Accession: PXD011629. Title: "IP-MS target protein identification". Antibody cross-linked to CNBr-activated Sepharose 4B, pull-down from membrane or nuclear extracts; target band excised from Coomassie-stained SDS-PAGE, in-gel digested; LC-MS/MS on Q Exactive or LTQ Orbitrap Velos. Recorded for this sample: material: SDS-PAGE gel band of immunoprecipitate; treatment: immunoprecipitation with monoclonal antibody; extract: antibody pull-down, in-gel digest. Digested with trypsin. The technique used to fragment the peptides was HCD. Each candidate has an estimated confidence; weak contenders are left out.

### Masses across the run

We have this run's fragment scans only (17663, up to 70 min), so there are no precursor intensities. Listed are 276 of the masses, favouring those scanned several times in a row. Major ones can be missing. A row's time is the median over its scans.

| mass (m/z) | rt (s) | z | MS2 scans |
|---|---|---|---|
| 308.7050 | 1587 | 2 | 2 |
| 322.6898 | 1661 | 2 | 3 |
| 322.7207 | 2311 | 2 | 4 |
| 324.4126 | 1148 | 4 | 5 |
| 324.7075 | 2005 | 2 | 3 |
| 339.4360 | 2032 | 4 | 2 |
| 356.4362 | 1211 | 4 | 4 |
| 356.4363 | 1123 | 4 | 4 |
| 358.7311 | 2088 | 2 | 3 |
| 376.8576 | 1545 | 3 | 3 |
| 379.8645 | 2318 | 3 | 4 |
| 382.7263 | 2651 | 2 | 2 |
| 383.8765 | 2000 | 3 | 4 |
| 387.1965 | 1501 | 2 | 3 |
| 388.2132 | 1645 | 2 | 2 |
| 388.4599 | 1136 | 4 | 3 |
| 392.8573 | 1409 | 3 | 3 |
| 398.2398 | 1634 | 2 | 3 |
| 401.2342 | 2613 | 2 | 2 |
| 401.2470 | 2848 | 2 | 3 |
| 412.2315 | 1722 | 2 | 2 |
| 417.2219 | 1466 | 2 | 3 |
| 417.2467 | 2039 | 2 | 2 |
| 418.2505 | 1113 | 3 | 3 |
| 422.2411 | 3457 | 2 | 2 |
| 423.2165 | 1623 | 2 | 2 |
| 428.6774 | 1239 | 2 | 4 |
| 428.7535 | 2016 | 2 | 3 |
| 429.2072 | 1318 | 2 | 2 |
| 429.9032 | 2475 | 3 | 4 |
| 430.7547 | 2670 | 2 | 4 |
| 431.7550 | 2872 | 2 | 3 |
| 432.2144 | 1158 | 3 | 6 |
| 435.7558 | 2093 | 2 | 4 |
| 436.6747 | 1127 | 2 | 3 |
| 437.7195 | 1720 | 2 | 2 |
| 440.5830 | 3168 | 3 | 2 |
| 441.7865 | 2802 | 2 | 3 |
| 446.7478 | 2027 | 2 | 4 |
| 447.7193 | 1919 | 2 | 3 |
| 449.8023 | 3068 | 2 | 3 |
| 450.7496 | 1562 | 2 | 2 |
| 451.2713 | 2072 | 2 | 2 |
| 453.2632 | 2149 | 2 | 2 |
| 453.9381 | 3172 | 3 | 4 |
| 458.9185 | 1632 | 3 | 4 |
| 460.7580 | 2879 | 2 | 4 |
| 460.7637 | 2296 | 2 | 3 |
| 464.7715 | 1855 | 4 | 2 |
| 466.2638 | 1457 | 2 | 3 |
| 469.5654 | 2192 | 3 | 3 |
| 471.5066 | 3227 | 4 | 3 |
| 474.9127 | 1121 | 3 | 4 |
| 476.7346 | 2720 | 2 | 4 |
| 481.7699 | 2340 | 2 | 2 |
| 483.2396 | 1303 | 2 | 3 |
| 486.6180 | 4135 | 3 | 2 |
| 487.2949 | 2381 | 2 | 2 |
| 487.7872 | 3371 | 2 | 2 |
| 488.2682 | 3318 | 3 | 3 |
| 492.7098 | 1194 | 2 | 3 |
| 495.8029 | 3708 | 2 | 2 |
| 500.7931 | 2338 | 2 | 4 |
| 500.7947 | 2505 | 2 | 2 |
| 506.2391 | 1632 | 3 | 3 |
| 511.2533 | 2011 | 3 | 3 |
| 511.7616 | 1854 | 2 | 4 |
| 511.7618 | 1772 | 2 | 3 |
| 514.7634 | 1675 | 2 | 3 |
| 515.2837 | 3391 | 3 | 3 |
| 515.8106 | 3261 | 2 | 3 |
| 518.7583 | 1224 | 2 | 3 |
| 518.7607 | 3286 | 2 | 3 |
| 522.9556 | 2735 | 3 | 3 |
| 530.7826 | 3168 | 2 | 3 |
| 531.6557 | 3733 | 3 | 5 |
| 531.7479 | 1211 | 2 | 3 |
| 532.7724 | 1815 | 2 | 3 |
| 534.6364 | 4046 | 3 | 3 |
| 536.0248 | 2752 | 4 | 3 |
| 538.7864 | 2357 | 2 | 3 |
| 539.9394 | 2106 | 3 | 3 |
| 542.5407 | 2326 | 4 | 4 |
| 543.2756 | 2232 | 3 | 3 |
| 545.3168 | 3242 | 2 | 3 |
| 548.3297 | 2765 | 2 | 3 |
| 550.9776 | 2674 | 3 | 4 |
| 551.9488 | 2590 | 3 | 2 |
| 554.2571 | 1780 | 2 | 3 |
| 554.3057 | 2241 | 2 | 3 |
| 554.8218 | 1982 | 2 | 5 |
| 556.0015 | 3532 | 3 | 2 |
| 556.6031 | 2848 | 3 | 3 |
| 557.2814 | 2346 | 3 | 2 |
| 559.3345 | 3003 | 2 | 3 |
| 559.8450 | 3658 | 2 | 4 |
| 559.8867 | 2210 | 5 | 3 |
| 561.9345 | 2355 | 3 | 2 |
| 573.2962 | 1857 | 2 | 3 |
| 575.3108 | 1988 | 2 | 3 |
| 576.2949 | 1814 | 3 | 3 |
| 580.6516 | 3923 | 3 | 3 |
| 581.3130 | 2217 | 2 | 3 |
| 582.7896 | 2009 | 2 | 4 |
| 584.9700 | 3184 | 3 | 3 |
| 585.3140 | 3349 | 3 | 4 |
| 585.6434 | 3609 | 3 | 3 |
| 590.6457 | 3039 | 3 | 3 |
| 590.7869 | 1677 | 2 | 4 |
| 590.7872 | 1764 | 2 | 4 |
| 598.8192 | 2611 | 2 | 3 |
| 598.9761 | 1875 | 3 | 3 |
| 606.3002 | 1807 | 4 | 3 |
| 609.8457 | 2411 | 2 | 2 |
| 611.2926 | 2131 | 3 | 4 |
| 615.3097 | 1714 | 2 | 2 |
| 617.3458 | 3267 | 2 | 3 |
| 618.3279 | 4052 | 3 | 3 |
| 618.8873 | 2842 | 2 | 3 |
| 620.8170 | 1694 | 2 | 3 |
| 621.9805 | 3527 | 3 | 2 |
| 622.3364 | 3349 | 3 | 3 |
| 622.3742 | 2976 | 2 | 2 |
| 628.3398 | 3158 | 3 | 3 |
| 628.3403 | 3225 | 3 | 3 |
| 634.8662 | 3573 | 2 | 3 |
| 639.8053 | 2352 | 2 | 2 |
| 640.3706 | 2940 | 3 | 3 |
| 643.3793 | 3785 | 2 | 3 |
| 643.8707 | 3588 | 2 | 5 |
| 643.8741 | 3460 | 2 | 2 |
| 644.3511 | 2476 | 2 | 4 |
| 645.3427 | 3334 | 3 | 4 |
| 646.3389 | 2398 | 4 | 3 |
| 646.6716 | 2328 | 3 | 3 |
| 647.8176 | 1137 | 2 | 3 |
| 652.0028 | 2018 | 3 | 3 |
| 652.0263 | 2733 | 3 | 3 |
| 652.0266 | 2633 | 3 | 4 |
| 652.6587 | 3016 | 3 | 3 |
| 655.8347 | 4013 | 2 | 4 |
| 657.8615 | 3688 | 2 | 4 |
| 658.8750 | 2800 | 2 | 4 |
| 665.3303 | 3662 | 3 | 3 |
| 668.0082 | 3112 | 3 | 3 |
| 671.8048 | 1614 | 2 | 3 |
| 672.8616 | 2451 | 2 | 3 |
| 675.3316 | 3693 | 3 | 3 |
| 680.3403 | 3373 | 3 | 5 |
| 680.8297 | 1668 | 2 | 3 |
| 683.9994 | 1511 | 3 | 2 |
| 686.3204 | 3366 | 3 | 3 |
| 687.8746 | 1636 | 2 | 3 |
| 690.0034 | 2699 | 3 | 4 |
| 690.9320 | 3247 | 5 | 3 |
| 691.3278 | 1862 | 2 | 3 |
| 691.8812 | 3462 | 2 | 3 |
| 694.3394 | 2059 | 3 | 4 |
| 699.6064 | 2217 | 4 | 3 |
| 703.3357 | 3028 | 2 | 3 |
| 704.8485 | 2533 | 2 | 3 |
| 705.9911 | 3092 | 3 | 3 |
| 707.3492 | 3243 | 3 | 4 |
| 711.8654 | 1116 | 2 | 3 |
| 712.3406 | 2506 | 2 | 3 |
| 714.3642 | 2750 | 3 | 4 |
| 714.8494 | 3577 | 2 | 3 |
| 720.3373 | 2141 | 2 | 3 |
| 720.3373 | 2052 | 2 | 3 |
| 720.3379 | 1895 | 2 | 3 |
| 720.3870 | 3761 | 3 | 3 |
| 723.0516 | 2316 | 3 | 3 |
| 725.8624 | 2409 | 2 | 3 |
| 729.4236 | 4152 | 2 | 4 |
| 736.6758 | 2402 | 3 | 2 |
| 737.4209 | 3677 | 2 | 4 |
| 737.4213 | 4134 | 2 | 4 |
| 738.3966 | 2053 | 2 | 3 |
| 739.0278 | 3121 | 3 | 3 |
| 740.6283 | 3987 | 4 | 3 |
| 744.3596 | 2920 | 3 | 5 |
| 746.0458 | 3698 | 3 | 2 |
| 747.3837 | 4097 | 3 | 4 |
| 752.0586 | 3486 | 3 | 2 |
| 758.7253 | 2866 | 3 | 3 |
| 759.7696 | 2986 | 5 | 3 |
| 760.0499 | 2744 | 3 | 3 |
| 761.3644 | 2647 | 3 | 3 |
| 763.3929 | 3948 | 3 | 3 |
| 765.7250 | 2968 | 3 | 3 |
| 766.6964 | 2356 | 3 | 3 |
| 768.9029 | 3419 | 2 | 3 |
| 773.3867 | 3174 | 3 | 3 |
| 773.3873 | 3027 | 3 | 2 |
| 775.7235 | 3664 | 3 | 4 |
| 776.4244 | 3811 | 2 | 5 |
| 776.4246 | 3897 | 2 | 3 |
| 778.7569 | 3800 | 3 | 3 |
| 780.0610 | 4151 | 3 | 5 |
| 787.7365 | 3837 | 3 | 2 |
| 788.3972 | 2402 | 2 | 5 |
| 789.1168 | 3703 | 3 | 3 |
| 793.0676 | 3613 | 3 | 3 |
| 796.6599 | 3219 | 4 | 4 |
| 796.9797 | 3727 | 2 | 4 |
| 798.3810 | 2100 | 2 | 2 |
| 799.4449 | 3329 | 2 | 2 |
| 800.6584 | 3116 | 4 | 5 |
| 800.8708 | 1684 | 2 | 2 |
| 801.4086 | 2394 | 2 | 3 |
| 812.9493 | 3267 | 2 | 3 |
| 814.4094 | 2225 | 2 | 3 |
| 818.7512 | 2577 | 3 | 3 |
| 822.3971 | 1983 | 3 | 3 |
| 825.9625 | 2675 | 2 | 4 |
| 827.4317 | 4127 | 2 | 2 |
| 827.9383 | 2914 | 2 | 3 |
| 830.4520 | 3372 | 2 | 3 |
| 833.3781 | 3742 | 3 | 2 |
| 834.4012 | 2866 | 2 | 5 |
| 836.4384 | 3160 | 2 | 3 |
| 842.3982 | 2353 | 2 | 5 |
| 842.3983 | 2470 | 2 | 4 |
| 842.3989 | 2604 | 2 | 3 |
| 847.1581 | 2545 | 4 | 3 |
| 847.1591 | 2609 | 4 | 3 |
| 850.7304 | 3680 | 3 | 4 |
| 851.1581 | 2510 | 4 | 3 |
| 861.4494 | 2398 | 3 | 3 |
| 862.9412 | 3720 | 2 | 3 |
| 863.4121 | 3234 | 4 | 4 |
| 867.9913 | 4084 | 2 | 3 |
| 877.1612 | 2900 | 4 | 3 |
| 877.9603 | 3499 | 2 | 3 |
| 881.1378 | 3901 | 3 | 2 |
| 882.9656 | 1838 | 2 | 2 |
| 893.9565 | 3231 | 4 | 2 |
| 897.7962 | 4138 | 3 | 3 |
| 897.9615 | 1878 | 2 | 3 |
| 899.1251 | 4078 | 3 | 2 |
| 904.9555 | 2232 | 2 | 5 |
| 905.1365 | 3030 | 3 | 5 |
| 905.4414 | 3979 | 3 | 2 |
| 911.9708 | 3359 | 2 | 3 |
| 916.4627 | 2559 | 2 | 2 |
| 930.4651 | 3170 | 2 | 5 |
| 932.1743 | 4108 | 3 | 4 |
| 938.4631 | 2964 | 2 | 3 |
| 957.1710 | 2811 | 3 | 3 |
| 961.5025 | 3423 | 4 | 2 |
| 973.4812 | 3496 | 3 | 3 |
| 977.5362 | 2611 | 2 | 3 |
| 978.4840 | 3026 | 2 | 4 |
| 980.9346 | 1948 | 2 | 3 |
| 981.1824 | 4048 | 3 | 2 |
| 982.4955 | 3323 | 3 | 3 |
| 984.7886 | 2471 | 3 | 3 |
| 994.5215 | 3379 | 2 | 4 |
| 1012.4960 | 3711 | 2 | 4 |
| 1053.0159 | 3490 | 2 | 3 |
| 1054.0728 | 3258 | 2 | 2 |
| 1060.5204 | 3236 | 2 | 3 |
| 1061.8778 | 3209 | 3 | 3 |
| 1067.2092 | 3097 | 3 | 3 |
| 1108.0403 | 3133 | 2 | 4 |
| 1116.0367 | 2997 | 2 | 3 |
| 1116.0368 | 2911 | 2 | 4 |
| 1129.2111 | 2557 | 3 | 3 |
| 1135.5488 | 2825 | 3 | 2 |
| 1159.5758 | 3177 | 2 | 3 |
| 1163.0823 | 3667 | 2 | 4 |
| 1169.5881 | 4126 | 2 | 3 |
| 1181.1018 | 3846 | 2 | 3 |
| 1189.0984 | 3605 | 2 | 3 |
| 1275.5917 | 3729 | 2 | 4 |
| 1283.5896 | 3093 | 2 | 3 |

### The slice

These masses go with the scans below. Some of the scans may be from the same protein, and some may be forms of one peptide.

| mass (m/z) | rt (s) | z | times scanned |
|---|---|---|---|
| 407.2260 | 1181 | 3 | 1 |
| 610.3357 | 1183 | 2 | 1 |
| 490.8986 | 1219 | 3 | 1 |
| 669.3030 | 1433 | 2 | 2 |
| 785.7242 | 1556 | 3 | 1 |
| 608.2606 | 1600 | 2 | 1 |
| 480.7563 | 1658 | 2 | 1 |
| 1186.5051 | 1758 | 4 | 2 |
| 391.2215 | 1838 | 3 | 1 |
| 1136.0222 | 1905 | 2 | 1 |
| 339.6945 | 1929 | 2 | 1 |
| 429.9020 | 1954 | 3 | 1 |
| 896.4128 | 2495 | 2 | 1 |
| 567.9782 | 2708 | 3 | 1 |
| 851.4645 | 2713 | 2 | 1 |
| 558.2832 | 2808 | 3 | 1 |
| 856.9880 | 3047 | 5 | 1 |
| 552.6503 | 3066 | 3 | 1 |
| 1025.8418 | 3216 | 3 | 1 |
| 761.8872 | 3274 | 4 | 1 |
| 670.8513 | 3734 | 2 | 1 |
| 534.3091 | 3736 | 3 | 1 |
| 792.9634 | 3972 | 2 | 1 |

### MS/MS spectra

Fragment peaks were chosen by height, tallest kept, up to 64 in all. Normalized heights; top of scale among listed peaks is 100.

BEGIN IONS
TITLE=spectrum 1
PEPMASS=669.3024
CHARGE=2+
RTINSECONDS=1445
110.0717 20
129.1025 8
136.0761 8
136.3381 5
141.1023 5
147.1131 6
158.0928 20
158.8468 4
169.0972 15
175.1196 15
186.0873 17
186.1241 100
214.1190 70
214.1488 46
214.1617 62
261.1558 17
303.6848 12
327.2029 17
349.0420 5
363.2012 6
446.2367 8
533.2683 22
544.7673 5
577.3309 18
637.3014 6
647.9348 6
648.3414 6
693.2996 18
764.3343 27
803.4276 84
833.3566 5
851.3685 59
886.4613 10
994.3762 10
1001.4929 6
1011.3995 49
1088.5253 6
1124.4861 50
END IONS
Shortlist:
  NVLC(+57.02)SAC(+57.02)SGQGGK [99%]
Peak annotations: 129.1025 is y1-H2O; 147.1131 is y1; 158.0928 is internal-GQ-CO; 186.0873 is internal-GQ; 186.1241 is a2; 214.1190 is b2; 261.1558 is y3; 327.2029 is b3; 446.2367 is y5; 533.2683 is y6; 693.2996 is y7; 764.3343 is y8; 833.3566 is y9-H2O; 851.3685 is y9; 994.3762 is y10-NH3; 1011.3995 is y10; 1124.4861 is y11

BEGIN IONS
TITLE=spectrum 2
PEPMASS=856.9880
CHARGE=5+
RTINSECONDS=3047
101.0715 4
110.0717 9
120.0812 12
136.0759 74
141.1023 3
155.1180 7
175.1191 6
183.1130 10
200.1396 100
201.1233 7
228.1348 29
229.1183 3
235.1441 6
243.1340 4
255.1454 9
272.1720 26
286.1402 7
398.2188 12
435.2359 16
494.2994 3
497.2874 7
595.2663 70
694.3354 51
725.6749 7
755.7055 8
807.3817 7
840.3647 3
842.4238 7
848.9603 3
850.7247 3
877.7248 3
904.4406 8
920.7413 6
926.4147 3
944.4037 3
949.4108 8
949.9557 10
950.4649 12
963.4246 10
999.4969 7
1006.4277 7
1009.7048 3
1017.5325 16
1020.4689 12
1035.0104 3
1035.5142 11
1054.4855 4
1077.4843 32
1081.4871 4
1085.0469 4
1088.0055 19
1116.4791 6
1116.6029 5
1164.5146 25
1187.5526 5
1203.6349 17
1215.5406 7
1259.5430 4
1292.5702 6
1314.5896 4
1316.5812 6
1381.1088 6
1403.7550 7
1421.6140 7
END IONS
Shortlist:
  NIGGDEDDKNIGSDEDHLSLKEFSELEQSGYYVC(+57.02)YPR with an M+2 precursor [90%]
Peak annotations: 101.0715 is Imm-Q; 110.0717 is Imm-H; 120.0812 is Imm-F; 136.0759 is Imm-Y; 175.1191 is y1; 183.1130 is internal-LS-H2O; 200.1396 is a2; 201.1233 is internal-LS; 228.1348 is b2; 243.1340 is internal-EL; 255.1454 is y2-NH3; 272.1720 is y2; 435.2359 is y3; 595.2663 is y4; 694.3354 is y5; 840.3647 is y6-NH3; 944.4037 is b9; 1006.4277 is b19++; 1020.4689 is y7; 1077.4843 is y8; 1164.5146 is y9; 1292.5702 is y10; 1421.6140 is y11

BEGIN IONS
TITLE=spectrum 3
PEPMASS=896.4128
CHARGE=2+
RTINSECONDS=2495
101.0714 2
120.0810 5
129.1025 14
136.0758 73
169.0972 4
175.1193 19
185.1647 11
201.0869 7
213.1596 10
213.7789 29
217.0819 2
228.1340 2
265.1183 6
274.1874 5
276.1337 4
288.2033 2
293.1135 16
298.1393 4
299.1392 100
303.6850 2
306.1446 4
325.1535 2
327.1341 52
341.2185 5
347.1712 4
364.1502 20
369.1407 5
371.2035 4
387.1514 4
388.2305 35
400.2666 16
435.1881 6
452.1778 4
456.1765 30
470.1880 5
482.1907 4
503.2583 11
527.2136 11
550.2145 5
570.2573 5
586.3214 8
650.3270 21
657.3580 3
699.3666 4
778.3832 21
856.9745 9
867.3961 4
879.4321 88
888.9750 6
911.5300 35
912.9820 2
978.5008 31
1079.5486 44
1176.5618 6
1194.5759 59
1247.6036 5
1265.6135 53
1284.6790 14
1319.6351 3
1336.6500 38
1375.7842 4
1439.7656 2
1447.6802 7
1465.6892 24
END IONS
Shortlist:
  YYEAADTVTQFDNVR [99%]
Peak annotations: 101.0714 is Imm-Q; 120.0810 is Imm-F; 136.0758 is Imm-Y; 175.1193 is y1; 201.0869 is internal-EA; 217.0819 is internal-DT; 265.1183 is internal-YE-CO; 274.1874 is y2; 276.1337 is internal-QF; 293.1135 is internal-YE; 299.1392 is a2; 327.1341 is b2; 364.1502 is internal-YEA; 371.2035 is y3-NH3; 387.1514 is internal-EAAD; 388.2305 is y3; 435.1881 is internal-YEAA; 456.1765 is b3; 503.2583 is y4; 527.2136 is b4; 650.3270 is y5; 778.3832 is y6; 879.4321 is y7; 978.5008 is y8; 1079.5486 is y9; 1176.5618 is y10-H2O; 1194.5759 is y10; 1247.6036 is y11-H2O; 1265.6135 is y11; 1319.6351 is y12-NH3; 1336.6500 is y12; 1447.6802 is y13-H2O; 1465.6892 is y13

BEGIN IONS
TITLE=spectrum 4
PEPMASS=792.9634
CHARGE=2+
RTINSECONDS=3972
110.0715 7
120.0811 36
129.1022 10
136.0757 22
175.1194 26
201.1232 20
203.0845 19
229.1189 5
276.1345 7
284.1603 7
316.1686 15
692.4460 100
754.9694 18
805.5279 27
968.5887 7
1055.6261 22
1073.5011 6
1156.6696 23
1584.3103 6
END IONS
Shortlist:
  AMLLTSYLPPPLLR [99%]
Peak annotations: 136.0757 is Imm-Y; 175.1194 is y1; 203.0845 is b2; 316.1686 is b3; 692.4460 is y6; 805.5279 is y7; 968.5887 is y8; 1055.6261 is y9; 1156.6696 is y10

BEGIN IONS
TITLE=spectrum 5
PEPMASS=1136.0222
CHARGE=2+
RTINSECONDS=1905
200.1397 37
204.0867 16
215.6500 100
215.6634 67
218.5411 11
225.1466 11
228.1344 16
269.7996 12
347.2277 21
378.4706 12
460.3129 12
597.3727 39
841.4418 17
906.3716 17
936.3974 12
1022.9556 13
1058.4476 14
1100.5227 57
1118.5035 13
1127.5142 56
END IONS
Shortlist:
  NIGGDEDDKNIGSDEDHLSLK [90%]
Peak annotations: 200.1397 is a2; 228.1344 is b2; 347.2277 is y3; 460.3129 is y4; 597.3727 is y5; 841.4418 is y7; 906.3716 is b17++; 1058.4476 is b10; 1100.5227 is y10; 1127.5142 is p-NH3++

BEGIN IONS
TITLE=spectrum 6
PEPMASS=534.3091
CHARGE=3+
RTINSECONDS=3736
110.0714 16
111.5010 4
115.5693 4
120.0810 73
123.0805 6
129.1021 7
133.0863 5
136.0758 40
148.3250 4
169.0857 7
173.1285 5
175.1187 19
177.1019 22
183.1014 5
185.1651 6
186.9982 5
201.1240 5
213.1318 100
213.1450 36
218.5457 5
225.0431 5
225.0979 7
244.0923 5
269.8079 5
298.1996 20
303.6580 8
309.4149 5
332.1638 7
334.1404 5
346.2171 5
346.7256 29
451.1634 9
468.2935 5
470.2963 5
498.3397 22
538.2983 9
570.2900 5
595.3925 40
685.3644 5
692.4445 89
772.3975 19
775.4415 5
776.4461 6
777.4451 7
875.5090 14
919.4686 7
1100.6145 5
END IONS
Relative to scan 4, this peptide measures about 15.99 Da heavier. Recurring here: that scan's y1 and y6. Moved by the same mass: that scan's b3 to 332.1638.
Shortlist:
  AM(+15.99)LLTSYLPPPLLR [90%]
Peak annotations: 136.0758 is Imm-Y; 175.1187 is y1; 298.1996 is y5++; 332.1638 is b3; 346.7256 is y6++; 498.3397 is y4; 595.3925 is y5; 692.4445 is y6
Looks chimeric with: LVDQNIFSFYLSR [z=3] - 538.2983 is y4; 570.2900 is b5; 685.3644 is y5; 772.3975 is y6; 919.4686 is y7

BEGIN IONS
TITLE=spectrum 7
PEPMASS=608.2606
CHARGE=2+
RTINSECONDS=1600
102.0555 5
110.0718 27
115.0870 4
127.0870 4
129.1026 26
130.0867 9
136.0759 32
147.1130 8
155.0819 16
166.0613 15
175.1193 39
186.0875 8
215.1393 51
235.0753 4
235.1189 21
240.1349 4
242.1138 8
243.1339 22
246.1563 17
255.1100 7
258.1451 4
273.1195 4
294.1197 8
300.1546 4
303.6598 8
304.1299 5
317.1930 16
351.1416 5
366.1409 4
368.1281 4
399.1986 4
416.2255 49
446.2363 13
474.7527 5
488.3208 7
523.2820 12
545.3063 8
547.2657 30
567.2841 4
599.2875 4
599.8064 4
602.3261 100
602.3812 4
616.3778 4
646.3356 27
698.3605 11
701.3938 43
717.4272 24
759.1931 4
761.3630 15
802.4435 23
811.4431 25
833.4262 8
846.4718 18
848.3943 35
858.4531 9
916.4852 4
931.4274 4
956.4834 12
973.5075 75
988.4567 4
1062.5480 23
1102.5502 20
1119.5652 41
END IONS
Shortlist:
  YGM(+15.99)SDVMPSGR [99%]
Peak annotations: 136.0759 is Imm-Y; 175.1193 is y1; 242.1138 is internal-PSG; 304.1299 is b3-CH4SO; 368.1281 is b3; 399.1986 is y4-NH3; 416.2255 is y4; 547.2657 is y5; 646.3356 is y6; 761.3630 is y7; 848.3943 is y8; 931.4274 is y9-CH4SO; 988.4567 is y10-CH4SO
Looks chimeric with: LEGNTVGVEAAR [z=2] - 243.1339 is b2; 246.1563 is y2; 300.1546 is b3; 317.1930 is y3; 446.2363 is y4; 545.3063 is y5; 602.3261 is y6; 701.3938 is y7; 802.4435 is y8; 916.4852 is y9; 973.5075 is y10; 1102.5502 is y11

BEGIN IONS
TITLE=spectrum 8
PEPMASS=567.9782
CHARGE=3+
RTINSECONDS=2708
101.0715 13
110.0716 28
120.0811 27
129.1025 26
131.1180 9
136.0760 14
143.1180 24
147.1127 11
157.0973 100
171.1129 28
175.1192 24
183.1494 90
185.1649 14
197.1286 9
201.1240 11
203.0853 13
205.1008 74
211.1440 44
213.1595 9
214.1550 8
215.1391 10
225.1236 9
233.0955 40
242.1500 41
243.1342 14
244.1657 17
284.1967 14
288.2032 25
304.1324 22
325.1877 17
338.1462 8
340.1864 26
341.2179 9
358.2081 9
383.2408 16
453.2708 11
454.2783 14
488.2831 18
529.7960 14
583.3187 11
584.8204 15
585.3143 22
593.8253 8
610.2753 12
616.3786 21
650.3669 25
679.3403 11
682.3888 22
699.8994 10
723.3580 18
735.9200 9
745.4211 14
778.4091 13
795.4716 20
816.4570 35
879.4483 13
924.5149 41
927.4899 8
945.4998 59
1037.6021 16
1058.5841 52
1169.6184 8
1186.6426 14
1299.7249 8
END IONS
Shortlist:
  TMAVLQIEAEKAELR [99%]
Peak annotations: 101.0715 is Imm-Q; 175.1192 is y1; 205.1008 is a2; 233.0955 is b2; 284.1967 is internal-AVL; 288.2032 is y2; 304.1324 is b3; 341.2179 is internal-VLQ; 488.2831 is y4; 529.7960 is y9++; 584.8204 is y10-H2O++; 585.3143 is y10-NH3++; 593.8253 is y10++; 616.3786 is y5; 650.3669 is y11++; 699.8994 is y12++; 745.4211 is y6; 816.4570 is y7; 927.4899 is y8-H2O; 945.4998 is y8; 1058.5841 is y9; 1169.6184 is y10-NH3; 1186.6426 is y10; 1299.7249 is y11

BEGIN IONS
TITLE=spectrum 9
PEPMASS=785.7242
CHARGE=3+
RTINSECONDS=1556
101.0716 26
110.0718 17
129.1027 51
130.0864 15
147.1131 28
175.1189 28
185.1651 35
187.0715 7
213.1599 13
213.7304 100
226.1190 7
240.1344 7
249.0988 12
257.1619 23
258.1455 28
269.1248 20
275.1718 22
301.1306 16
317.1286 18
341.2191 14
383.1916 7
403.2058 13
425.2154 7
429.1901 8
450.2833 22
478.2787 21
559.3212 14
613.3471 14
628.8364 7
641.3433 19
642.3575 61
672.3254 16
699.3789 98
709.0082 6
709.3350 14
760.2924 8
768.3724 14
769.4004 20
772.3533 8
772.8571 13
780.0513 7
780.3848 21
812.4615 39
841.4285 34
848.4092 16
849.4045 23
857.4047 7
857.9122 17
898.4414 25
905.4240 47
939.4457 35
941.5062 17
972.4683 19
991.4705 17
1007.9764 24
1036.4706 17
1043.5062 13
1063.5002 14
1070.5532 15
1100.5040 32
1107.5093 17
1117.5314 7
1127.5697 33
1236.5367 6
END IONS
Shortlist:
  VLQHYQESDKGEELGPGNVQK [99%]
Peak annotations: 101.0716 is Imm-Q; 110.0718 is Imm-H; 129.1027 is y1-H2O; 130.0864 is y1-NH3; 147.1131 is y1; 185.1651 is a2; 187.0715 is internal-GE; 213.1599 is b2; 257.1619 is y2-H2O; 258.1455 is y2-NH3; 269.1248 is internal-PGN; 275.1718 is y2; 301.1306 is internal-HY; 341.2191 is b3; 429.1901 is internal-QHY; 450.2833 is a4; 478.2787 is b4; 613.3471 is a5; 641.3433 is b5; 642.3575 is y6; 672.3254 is y18+++; 699.3789 is y7; 769.4004 is b6; 772.3533 is b13++; 772.8571 is b13++ iso1; 780.0513 is p-NH3+++; 812.4615 is y8; 848.4092 is b15-H2O++; 849.4045 is y16-NH3++; 857.4047 is b15++; 857.9122 is y16++; 898.4414 is b7; 939.4457 is y17++; 941.5062 is y9; 991.4705 is b18++; 1007.9764 is y18++; 1063.5002 is y19-NH3++; 1070.5532 is y10; 1100.5040 is b9; 1127.5697 is y11
Looks chimeric with: MGQM(+15.99)AM(+15.99)GGAMGINNR [z=2] - 175.1189 is y1; 317.1286 is b3; 403.2058 is y3; 1036.4706 is y10; 1107.5093 is y11

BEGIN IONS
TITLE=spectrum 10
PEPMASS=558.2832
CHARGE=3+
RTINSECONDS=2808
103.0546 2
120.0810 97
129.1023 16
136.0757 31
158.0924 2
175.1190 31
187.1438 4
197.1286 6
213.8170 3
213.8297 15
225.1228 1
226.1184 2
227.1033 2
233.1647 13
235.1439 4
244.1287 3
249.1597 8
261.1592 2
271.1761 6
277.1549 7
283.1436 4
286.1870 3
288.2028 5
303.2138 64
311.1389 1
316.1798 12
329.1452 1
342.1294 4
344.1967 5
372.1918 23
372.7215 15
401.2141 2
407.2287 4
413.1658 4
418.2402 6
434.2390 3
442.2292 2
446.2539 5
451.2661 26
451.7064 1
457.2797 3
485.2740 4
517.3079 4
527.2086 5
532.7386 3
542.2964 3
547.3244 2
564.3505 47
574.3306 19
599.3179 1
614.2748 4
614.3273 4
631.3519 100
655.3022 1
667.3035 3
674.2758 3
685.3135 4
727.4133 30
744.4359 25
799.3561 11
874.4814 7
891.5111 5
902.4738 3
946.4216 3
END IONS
Shortlist:
  GSKPEDANFYLYLR [99%]
Peak annotations: 120.0810 is Imm-F; 136.0757 is Imm-Y; 158.0924 is y1-NH3; 175.1190 is y1; 227.1033 is internal-PE; 249.1597 is internal-YL-CO; 271.1761 is y2-NH3; 277.1549 is internal-YL; 283.1436 is internal-FY-CO; 288.2028 is y2; 311.1389 is internal-FY; 342.1294 is internal-PED; 413.1658 is internal-PEDA; 434.2390 is y3-NH3; 442.2292 is internal-SKPE; 451.2661 is y3; 527.2086 is internal-PEDAN; 547.3244 is y4-NH3; 564.3505 is y4; 614.2748 is b6; 667.3035 is b7-H2O; 674.2758 is internal-PEDANF; 685.3135 is b7; 727.4133 is y5; 799.3561 is b8; 874.4814 is y6; 946.4216 is b9

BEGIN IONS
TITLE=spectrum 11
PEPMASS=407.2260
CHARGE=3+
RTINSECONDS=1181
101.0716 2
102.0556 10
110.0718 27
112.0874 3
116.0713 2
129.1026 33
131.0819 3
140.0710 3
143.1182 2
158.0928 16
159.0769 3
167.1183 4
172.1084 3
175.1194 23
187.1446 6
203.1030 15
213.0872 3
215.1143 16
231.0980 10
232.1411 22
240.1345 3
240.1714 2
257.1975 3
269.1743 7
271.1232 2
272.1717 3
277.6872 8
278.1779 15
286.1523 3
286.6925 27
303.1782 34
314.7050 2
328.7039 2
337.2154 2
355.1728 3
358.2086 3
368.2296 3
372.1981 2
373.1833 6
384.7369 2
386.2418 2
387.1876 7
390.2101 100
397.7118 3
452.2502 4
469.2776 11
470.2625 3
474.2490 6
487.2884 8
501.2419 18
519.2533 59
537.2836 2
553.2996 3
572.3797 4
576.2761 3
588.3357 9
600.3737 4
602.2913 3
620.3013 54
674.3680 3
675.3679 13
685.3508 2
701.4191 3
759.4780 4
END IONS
Shortlist:
  KKETITESAGR [99%]
Peak annotations: 102.0556 is Imm-E; 112.0874 is Imm-R-NH3; 129.1026 is b2++; 131.0819 is internal-SA-CO; 158.0928 is y1-NH3; 159.0769 is internal-SA; 175.1194 is y1; 203.1030 is internal-ET-CO; 213.0872 is internal-ET-H2O; 215.1143 is y2-NH3; 231.0980 is internal-ET; 232.1411 is y2; 240.1714 is b2-NH3; 257.1975 is b2; 286.1523 is y3-NH3; 303.1782 is y3; 368.2296 is b3-H2O; 372.1981 is y4-H2O; 373.1833 is y4-NH3; 386.2418 is b3; 390.2101 is y4; 469.2776 is b4-H2O; 470.2625 is b4-NH3; 487.2884 is b4; 501.2419 is y5-H2O; 519.2533 is y5; 537.2836 is y10-H2O++; 572.3797 is a5; 600.3737 is b5; 602.2913 is y6-H2O; 620.3013 is y6; 701.4191 is b6

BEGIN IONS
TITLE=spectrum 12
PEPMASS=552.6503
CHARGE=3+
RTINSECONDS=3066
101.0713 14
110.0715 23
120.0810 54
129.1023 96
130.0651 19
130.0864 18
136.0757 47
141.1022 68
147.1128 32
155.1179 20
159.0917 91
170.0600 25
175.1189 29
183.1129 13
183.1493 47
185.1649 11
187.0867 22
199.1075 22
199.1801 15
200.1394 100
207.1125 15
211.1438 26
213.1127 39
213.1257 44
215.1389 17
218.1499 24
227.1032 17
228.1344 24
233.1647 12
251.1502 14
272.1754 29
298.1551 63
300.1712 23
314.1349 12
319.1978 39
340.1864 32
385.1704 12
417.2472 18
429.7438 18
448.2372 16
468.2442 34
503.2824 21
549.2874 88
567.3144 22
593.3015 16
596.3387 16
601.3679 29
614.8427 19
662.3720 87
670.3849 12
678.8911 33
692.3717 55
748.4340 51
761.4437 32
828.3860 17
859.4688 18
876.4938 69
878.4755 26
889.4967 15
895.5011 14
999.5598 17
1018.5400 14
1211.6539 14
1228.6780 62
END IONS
Shortlist:
  IWKPLEQVITETAK [98%]
Peak annotations: 101.0713 is Imm-Q; 129.1023 is y1-H2O; 130.0864 is y1-NH3; 147.1128 is y1; 159.0917 is Imm-W; 200.1394 is y2-H2O; 218.1499 is y2; 272.1754 is a2; 300.1712 is b2; 319.1978 is y3; 340.1864 is internal-PLE; 448.2372 is y4; 468.2442 is internal-PLEQ; 549.2874 is y5; 567.3144 is internal-PLEQV; 596.3387 is b10-NH3++; 614.8427 is y11++; 662.3720 is y6; 678.8911 is y12++; 761.4437 is y7; 878.4755 is b7-NH3; 889.4967 is y8; 895.5011 is b7; 1018.5400 is y9; 1211.6539 is y11-NH3; 1228.6780 is y11

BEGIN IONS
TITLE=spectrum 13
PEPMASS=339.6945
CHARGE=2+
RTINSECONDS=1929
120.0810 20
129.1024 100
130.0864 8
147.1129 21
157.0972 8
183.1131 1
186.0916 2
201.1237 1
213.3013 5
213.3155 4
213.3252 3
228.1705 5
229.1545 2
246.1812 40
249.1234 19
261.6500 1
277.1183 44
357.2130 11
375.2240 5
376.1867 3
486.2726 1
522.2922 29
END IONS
Shortlist: none found

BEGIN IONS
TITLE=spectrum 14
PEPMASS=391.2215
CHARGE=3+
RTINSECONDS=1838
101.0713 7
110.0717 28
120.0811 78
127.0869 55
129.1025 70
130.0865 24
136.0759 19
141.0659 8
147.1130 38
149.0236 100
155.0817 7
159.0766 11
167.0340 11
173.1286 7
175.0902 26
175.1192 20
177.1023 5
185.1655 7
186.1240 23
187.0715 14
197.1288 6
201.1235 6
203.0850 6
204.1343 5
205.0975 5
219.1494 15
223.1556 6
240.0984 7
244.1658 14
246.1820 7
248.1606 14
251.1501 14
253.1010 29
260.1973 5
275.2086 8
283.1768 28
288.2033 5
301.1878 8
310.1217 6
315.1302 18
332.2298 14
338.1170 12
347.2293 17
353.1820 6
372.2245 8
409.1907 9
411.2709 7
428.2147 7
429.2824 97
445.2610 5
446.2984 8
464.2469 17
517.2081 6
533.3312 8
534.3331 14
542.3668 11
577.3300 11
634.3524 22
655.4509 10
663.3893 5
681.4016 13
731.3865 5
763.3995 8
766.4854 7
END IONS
Shortlist:
  AMGEQLLPGKK [99%]
Peak annotations: 101.0713 is Imm-Q; 129.1025 is y1-H2O; 130.0865 is y1-NH3; 147.1130 is y1; 175.0902 is a2; 203.0850 is b2; 275.2086 is y2; 283.1768 is internal-PGK; 315.1302 is internal-GEQ; 332.2298 is y3; 411.2709 is y4-H2O; 428.2147 is internal-GEQL; 429.2824 is y4; 517.2081 is b5; 542.3668 is y5; 655.4509 is y6; 766.4854 is y7-NH3

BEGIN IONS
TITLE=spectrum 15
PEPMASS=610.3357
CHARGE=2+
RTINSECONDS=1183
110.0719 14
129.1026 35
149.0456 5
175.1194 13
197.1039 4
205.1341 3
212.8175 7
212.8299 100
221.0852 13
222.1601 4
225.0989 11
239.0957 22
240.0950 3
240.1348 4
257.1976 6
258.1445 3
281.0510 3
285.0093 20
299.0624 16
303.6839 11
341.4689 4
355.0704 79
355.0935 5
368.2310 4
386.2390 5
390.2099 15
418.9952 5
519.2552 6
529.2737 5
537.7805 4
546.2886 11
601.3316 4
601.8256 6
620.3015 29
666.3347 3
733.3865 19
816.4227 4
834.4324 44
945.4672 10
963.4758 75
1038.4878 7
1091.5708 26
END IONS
The same neutral mass as scan 11, in a different charge state and at about the same time. Shared peaks include scan 11's b2, b3, y1, y4, y5 and y6.
Shortlist:
  KKETITESAGR [99%]
Peak annotations: 175.1194 is y1; 240.1348 is internal-KE-H2O; 257.1976 is b2; 258.1445 is internal-KE; 368.2310 is b3-H2O; 386.2390 is b3; 390.2099 is y4; 519.2552 is y5; 537.7805 is y10-NH3++; 546.2886 is y10++; 601.3316 is p-H2O++; 601.8256 is p-NH3++; 620.3015 is y6; 733.3865 is y7; 816.4227 is y8-H2O; 834.4324 is y8; 945.4672 is y9-H2O; 963.4758 is y9; 1091.5708 is y10

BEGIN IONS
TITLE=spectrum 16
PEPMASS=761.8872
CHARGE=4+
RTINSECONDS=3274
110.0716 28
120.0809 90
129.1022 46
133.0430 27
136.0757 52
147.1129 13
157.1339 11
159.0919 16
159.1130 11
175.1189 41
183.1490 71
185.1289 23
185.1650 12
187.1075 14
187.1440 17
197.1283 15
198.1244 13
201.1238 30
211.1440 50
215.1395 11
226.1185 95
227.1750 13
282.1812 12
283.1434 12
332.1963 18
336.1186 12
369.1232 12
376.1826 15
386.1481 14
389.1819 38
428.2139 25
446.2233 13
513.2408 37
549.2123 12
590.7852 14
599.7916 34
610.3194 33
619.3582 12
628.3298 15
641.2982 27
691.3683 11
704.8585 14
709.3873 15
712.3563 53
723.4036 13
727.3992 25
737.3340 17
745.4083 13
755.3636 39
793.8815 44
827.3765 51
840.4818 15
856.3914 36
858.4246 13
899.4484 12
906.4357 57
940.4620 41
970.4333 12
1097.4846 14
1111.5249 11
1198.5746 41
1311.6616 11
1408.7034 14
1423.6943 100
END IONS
Shortlist:
  VSISGTTVILTC(+57.02)PQYPGSEILWQHNDK with an M+1 precursor [90%]
Peak annotations: 110.0716 is Imm-H; 129.1022 is y1-H2O; 133.0430 is Imm-C(cam); 136.0757 is Imm-Y; 147.1129 is y1; 159.0919 is Imm-W; 159.1130 is a2; 187.1075 is b2; 282.1812 is b3-H2O; 376.1826 is y3; 386.1481 is internal-C(+57.02)PQ; 389.1819 is internal-PQY; 513.2408 is y4; 549.2123 is internal-C(+57.02)PQY; 628.3298 is b7-H2O; 641.2982 is y5; 712.3563 is y12++; 727.3992 is b8-H2O; 745.4083 is b8; 793.8815 is y13++; 827.3765 is y6; 840.4818 is b9-H2O; 906.4357 is y15++; 940.4620 is y7; 1423.6943 is y12

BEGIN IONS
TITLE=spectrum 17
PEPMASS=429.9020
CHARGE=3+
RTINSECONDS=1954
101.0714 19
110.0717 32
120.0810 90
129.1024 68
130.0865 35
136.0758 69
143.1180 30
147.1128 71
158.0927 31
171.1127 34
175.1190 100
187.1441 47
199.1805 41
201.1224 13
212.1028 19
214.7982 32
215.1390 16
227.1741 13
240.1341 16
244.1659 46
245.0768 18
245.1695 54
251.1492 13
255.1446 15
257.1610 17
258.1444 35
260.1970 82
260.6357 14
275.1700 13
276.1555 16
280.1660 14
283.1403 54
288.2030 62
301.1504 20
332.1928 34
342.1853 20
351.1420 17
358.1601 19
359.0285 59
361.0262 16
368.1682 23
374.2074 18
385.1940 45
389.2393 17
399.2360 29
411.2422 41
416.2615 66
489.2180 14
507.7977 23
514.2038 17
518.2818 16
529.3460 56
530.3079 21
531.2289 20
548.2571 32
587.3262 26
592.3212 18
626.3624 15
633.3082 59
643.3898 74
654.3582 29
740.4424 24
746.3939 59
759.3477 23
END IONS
Shortlist:
  NNRYPNLQLR [99%]
Peak annotations: 101.0714 is Imm-Q; 136.0758 is Imm-Y; 158.0927 is y1-NH3; 175.1190 is y1; 288.2030 is y2; 368.1682 is b3-NH3; 385.1940 is b3; 399.2360 is y3-NH3; 416.2615 is y3; 529.3460 is y4; 530.3079 is y8++; 531.2289 is b4-NH3; 548.2571 is b4; 587.3262 is y9++; 626.3624 is y5-NH3; 643.3898 is y5; 740.4424 is y6; 759.3477 is b6

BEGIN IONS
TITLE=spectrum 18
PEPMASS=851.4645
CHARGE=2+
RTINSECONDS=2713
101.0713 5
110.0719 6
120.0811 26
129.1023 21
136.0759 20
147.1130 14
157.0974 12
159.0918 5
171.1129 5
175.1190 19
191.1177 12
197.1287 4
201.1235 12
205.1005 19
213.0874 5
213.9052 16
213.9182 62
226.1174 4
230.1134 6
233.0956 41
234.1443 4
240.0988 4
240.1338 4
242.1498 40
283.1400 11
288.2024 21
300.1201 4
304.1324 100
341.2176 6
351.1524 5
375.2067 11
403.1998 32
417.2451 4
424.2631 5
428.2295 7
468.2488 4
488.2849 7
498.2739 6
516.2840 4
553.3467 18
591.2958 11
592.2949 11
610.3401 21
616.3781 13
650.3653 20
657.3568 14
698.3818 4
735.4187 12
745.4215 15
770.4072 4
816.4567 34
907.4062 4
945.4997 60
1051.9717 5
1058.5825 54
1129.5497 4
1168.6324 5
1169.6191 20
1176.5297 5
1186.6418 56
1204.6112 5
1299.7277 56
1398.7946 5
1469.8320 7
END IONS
The same neutral mass as scan 8, in a different charge state and at about the same time. Shared peaks include that scan's y5, y6, y7, y8, y9, y10, y11 and y11++.
Shortlist:
  TMAVLQIEAEKAELR [99%]
Peak annotations: 101.0713 is Imm-Q; 171.1129 is internal-AV; 175.1190 is y1; 205.1005 is a2; 233.0956 is b2; 242.1498 is internal-LQ; 288.2024 is y2; 304.1324 is b3; 341.2176 is internal-VLQ; 375.2067 is a4; 403.1998 is b4; 417.2451 is y3; 488.2849 is y4; 498.2739 is b5-H2O; 516.2840 is b5; 616.3781 is y5; 650.3653 is y11++; 735.4187 is y13++; 745.4215 is y6; 816.4567 is y7; 945.4997 is y8; 1058.5825 is y9; 1168.6324 is y10-H2O; 1169.6191 is y10-NH3; 1186.6418 is y10; 1299.7277 is y11; 1398.7946 is y12; 1469.8320 is y13

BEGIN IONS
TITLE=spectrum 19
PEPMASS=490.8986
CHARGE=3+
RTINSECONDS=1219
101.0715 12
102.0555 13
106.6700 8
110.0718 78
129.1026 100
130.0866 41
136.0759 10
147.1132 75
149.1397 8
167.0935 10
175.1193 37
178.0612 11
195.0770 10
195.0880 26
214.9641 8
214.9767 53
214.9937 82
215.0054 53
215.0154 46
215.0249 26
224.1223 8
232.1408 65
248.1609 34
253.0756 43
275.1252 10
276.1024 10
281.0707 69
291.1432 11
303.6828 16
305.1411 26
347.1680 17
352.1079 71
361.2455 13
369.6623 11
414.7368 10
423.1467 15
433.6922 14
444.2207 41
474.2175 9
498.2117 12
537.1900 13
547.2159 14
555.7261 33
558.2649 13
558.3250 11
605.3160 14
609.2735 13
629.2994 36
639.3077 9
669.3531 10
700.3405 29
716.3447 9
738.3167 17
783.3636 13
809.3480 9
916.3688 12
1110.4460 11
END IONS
Shortlist:
  GHREEEQEDLTK [99%]
Peak annotations: 101.0715 is Imm-Q; 102.0555 is Imm-E; 110.0718 is Imm-H; 129.1026 is y1-H2O; 130.0866 is y1-NH3; 147.1132 is y1; 167.0935 is a2; 195.0880 is b2; 248.1609 is y2; 305.1411 is b5++; 361.2455 is y3; 369.6623 is b6++; 433.6922 is b7++; 498.2117 is b8++; 547.2159 is b9-NH3++; 555.7261 is b9++; 605.3160 is y5; 609.2735 is b5; 716.3447 is y6-NH3; 738.3167 is b6; 1110.4460 is b9

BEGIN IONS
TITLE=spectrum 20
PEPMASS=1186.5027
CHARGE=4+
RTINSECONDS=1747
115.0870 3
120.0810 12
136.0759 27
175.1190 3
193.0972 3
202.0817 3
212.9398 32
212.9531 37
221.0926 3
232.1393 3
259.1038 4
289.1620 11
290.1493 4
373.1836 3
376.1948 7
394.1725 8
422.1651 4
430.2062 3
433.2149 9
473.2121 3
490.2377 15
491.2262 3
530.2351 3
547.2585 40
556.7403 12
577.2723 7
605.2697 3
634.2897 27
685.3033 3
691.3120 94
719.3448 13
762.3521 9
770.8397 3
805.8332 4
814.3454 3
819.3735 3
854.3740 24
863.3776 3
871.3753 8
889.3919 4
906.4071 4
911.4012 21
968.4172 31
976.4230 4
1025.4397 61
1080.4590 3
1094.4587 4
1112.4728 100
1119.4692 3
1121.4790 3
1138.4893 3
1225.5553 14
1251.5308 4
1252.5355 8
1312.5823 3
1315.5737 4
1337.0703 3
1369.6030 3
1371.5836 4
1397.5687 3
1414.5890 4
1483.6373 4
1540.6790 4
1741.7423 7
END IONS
Shortlist: none found

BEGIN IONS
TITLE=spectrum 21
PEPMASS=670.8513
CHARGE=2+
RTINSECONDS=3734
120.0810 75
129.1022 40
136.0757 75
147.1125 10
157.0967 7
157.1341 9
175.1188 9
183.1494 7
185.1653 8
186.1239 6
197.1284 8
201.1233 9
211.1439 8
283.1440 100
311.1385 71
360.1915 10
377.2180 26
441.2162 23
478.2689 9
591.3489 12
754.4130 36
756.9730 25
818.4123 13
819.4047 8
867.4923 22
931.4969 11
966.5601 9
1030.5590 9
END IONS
Shortlist:
  FYVLYTIFM(+15.99)K [99%]
Peak annotations: 120.0810 is Imm-F; 129.1022 is y1-H2O; 136.0757 is Imm-Y; 147.1125 is y1; 283.1440 is a2; 311.1385 is b2; 377.2180 is y3-CH4SO; 441.2162 is y3; 591.3489 is y5-CH4SO; 754.4130 is y6-CH4SO; 818.4123 is y6; 867.4923 is y7-CH4SO; 931.4969 is y7; 966.5601 is y8-CH4SO; 1030.5590 is y8

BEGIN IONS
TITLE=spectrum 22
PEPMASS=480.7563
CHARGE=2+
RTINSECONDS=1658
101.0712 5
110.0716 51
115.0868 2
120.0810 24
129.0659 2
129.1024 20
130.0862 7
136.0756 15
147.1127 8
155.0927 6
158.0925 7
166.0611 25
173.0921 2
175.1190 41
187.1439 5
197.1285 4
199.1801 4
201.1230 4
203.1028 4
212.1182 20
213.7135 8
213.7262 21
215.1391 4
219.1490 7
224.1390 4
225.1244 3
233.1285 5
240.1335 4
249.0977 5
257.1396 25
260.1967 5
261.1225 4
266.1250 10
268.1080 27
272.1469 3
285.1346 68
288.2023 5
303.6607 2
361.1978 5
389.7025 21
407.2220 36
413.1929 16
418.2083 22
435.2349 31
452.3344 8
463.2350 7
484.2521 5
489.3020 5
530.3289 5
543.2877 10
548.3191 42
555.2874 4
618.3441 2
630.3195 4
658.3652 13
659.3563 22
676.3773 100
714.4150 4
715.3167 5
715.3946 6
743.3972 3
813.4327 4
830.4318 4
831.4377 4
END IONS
Shortlist:
  FHQLPYR [99%]
Peak annotations: 101.0712 is Imm-Q; 110.0716 is Imm-H; 120.0810 is Imm-F; 136.0756 is Imm-Y; 158.0925 is y1-NH3; 175.1190 is y1; 233.1285 is internal-PY-CO; 257.1396 is a2; 261.1225 is internal-PY; 266.1250 is internal-HQ; 285.1346 is b2; 407.2220 is y6++; 413.1929 is b3; 418.2083 is y3-NH3; 435.2349 is y3; 548.3191 is y4; 659.3563 is y5-NH3; 676.3773 is y5; 813.4327 is y6

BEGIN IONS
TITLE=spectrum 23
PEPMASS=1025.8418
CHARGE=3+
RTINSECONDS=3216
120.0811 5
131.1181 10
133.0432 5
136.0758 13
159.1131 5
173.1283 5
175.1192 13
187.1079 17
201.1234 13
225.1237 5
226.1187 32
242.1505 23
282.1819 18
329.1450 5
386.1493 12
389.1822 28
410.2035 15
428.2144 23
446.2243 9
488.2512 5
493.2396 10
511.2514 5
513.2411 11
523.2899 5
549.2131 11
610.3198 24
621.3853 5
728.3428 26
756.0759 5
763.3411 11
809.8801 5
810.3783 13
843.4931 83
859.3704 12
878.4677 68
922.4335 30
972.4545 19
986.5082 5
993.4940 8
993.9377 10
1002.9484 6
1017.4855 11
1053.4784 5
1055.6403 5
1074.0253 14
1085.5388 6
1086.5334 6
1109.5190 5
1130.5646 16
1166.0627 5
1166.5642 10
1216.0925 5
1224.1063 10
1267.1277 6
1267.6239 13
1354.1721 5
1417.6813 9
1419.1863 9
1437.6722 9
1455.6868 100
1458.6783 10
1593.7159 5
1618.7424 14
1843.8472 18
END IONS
Shortlist:
  VSISGTTVILTC(+57.02)PQYPGSEILW(+31.99)QHNDK [40%]
Peak annotations: 133.0432 is Imm-C(cam); 136.0758 is Imm-Y; 159.1131 is a2; 187.1079 is b2; 282.1819 is b3-H2O; 386.1493 is internal-C(+57.02)PQ; 389.1822 is internal-PQY; 488.2512 is internal-ILTC(+57.02); 513.2411 is y4; 549.2131 is internal-C(+57.02)PQY; 728.3428 is y12++; 809.8801 is y13++; 859.3704 is y6; 922.4335 is y15++; 972.4545 is y7; 993.9377 is y16-NH3++; 1085.5388 is y8; 1086.5334 is y8 iso1; 1109.5190 is y18++; 1166.0627 is y19++; 1166.5642 is y19++ iso1; 1437.6722 is y12-H2O; 1455.6868 is y12; 1618.7424 is y13; 1843.8472 is y15

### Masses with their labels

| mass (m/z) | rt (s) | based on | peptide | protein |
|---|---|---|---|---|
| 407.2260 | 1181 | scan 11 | KKETITESAGR | TMCO1 |
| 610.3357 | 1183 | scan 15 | KKETITESAGR | TMCO1 |
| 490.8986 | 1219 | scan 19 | GHREEEQEDLTK | SMARCC2 |
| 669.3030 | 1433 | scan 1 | NVLC(+57.02)SAC(+57.02)SGQGGK | DNAJA2 |
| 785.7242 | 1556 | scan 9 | VLQHYQESDKGEELGPGNVQK | MTCH2 |
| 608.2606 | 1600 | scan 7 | YGM(+15.99)SDVMPSGR | PUM1 |
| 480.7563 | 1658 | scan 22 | FHQLPYR | LETMD1 |
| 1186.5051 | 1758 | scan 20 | not assigned | - |
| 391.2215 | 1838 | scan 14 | AMGEQLLPGKK | PUM1 |
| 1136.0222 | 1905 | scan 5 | NIGGDEDDKNIGSDEDHLSLK | CD3E |
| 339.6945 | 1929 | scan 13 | not assigned | - |
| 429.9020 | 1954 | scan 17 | NNRYPNLQLR | PUM1 |
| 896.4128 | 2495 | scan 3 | YYEAADTVTQFDNVR | SMARCC2 |
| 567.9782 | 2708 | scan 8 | TMAVLQIEAEKAELR | NDUFB5 |
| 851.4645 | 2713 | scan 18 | TMAVLQIEAEKAELR | NDUFB5 |
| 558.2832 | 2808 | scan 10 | GSKPEDANFYLYLR | CD3E |
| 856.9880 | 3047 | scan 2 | NIGGDEDDKNIGSDEDHLSLKEFSELEQSGYYVC(+57.02)YPR with an M+2 precursor | CD3E |
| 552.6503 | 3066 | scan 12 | IWKPLEQVITETAK | DNAJC15 |
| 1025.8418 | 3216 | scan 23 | VSISGTTVILTC(+57.02)PQYPGSEILW(+31.99)QHNDK (only a guess) | CD3E, if the peptide is right |
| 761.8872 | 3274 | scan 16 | VSISGTTVILTC(+57.02)PQYPGSEILWQHNDK with an M+1 precursor | CD3E |
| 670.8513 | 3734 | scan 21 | FYVLYTIFM(+15.99)K | LETMD1 |
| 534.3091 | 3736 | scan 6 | AM(+15.99)LLTSYLPPPLLR | LETMD1 |
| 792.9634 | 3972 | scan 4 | AMLLTSYLPPPLLR | LETMD1 |

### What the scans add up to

- Scans 2, 5, 10 and 16: 4 peptides of T-cell surface glycoprotein CD3 epsilon chain (CD3E, P07766, Homo sapiens). These scans cover residues 38-115 of its 207 residues. Scan 23 may belong here too.
- Scans 3 and 19: 2 peptides of SWI/SNF complex subunit SMARCC2 (SMARCC2, Q8TAQ2, Homo sapiens). These scans cover residues 14-28 and 330-341 of its 1214 residues.
- Scans 4, 6, 21 and 22: 3 peptides of LETM1 domain-containing protein 1 (LETMD1, Q6P1Q0, Homo sapiens). These scans cover residues 82-91, 117-123 and 260-273 of its 360 residues.
- Scans 7, 14 and 17: 3 peptides of Pumilio homolog 1 (PUM1, Q14671, Homo sapiens). These scans cover residues 141-151, 819-829 and 838-847 of its 1186 residues.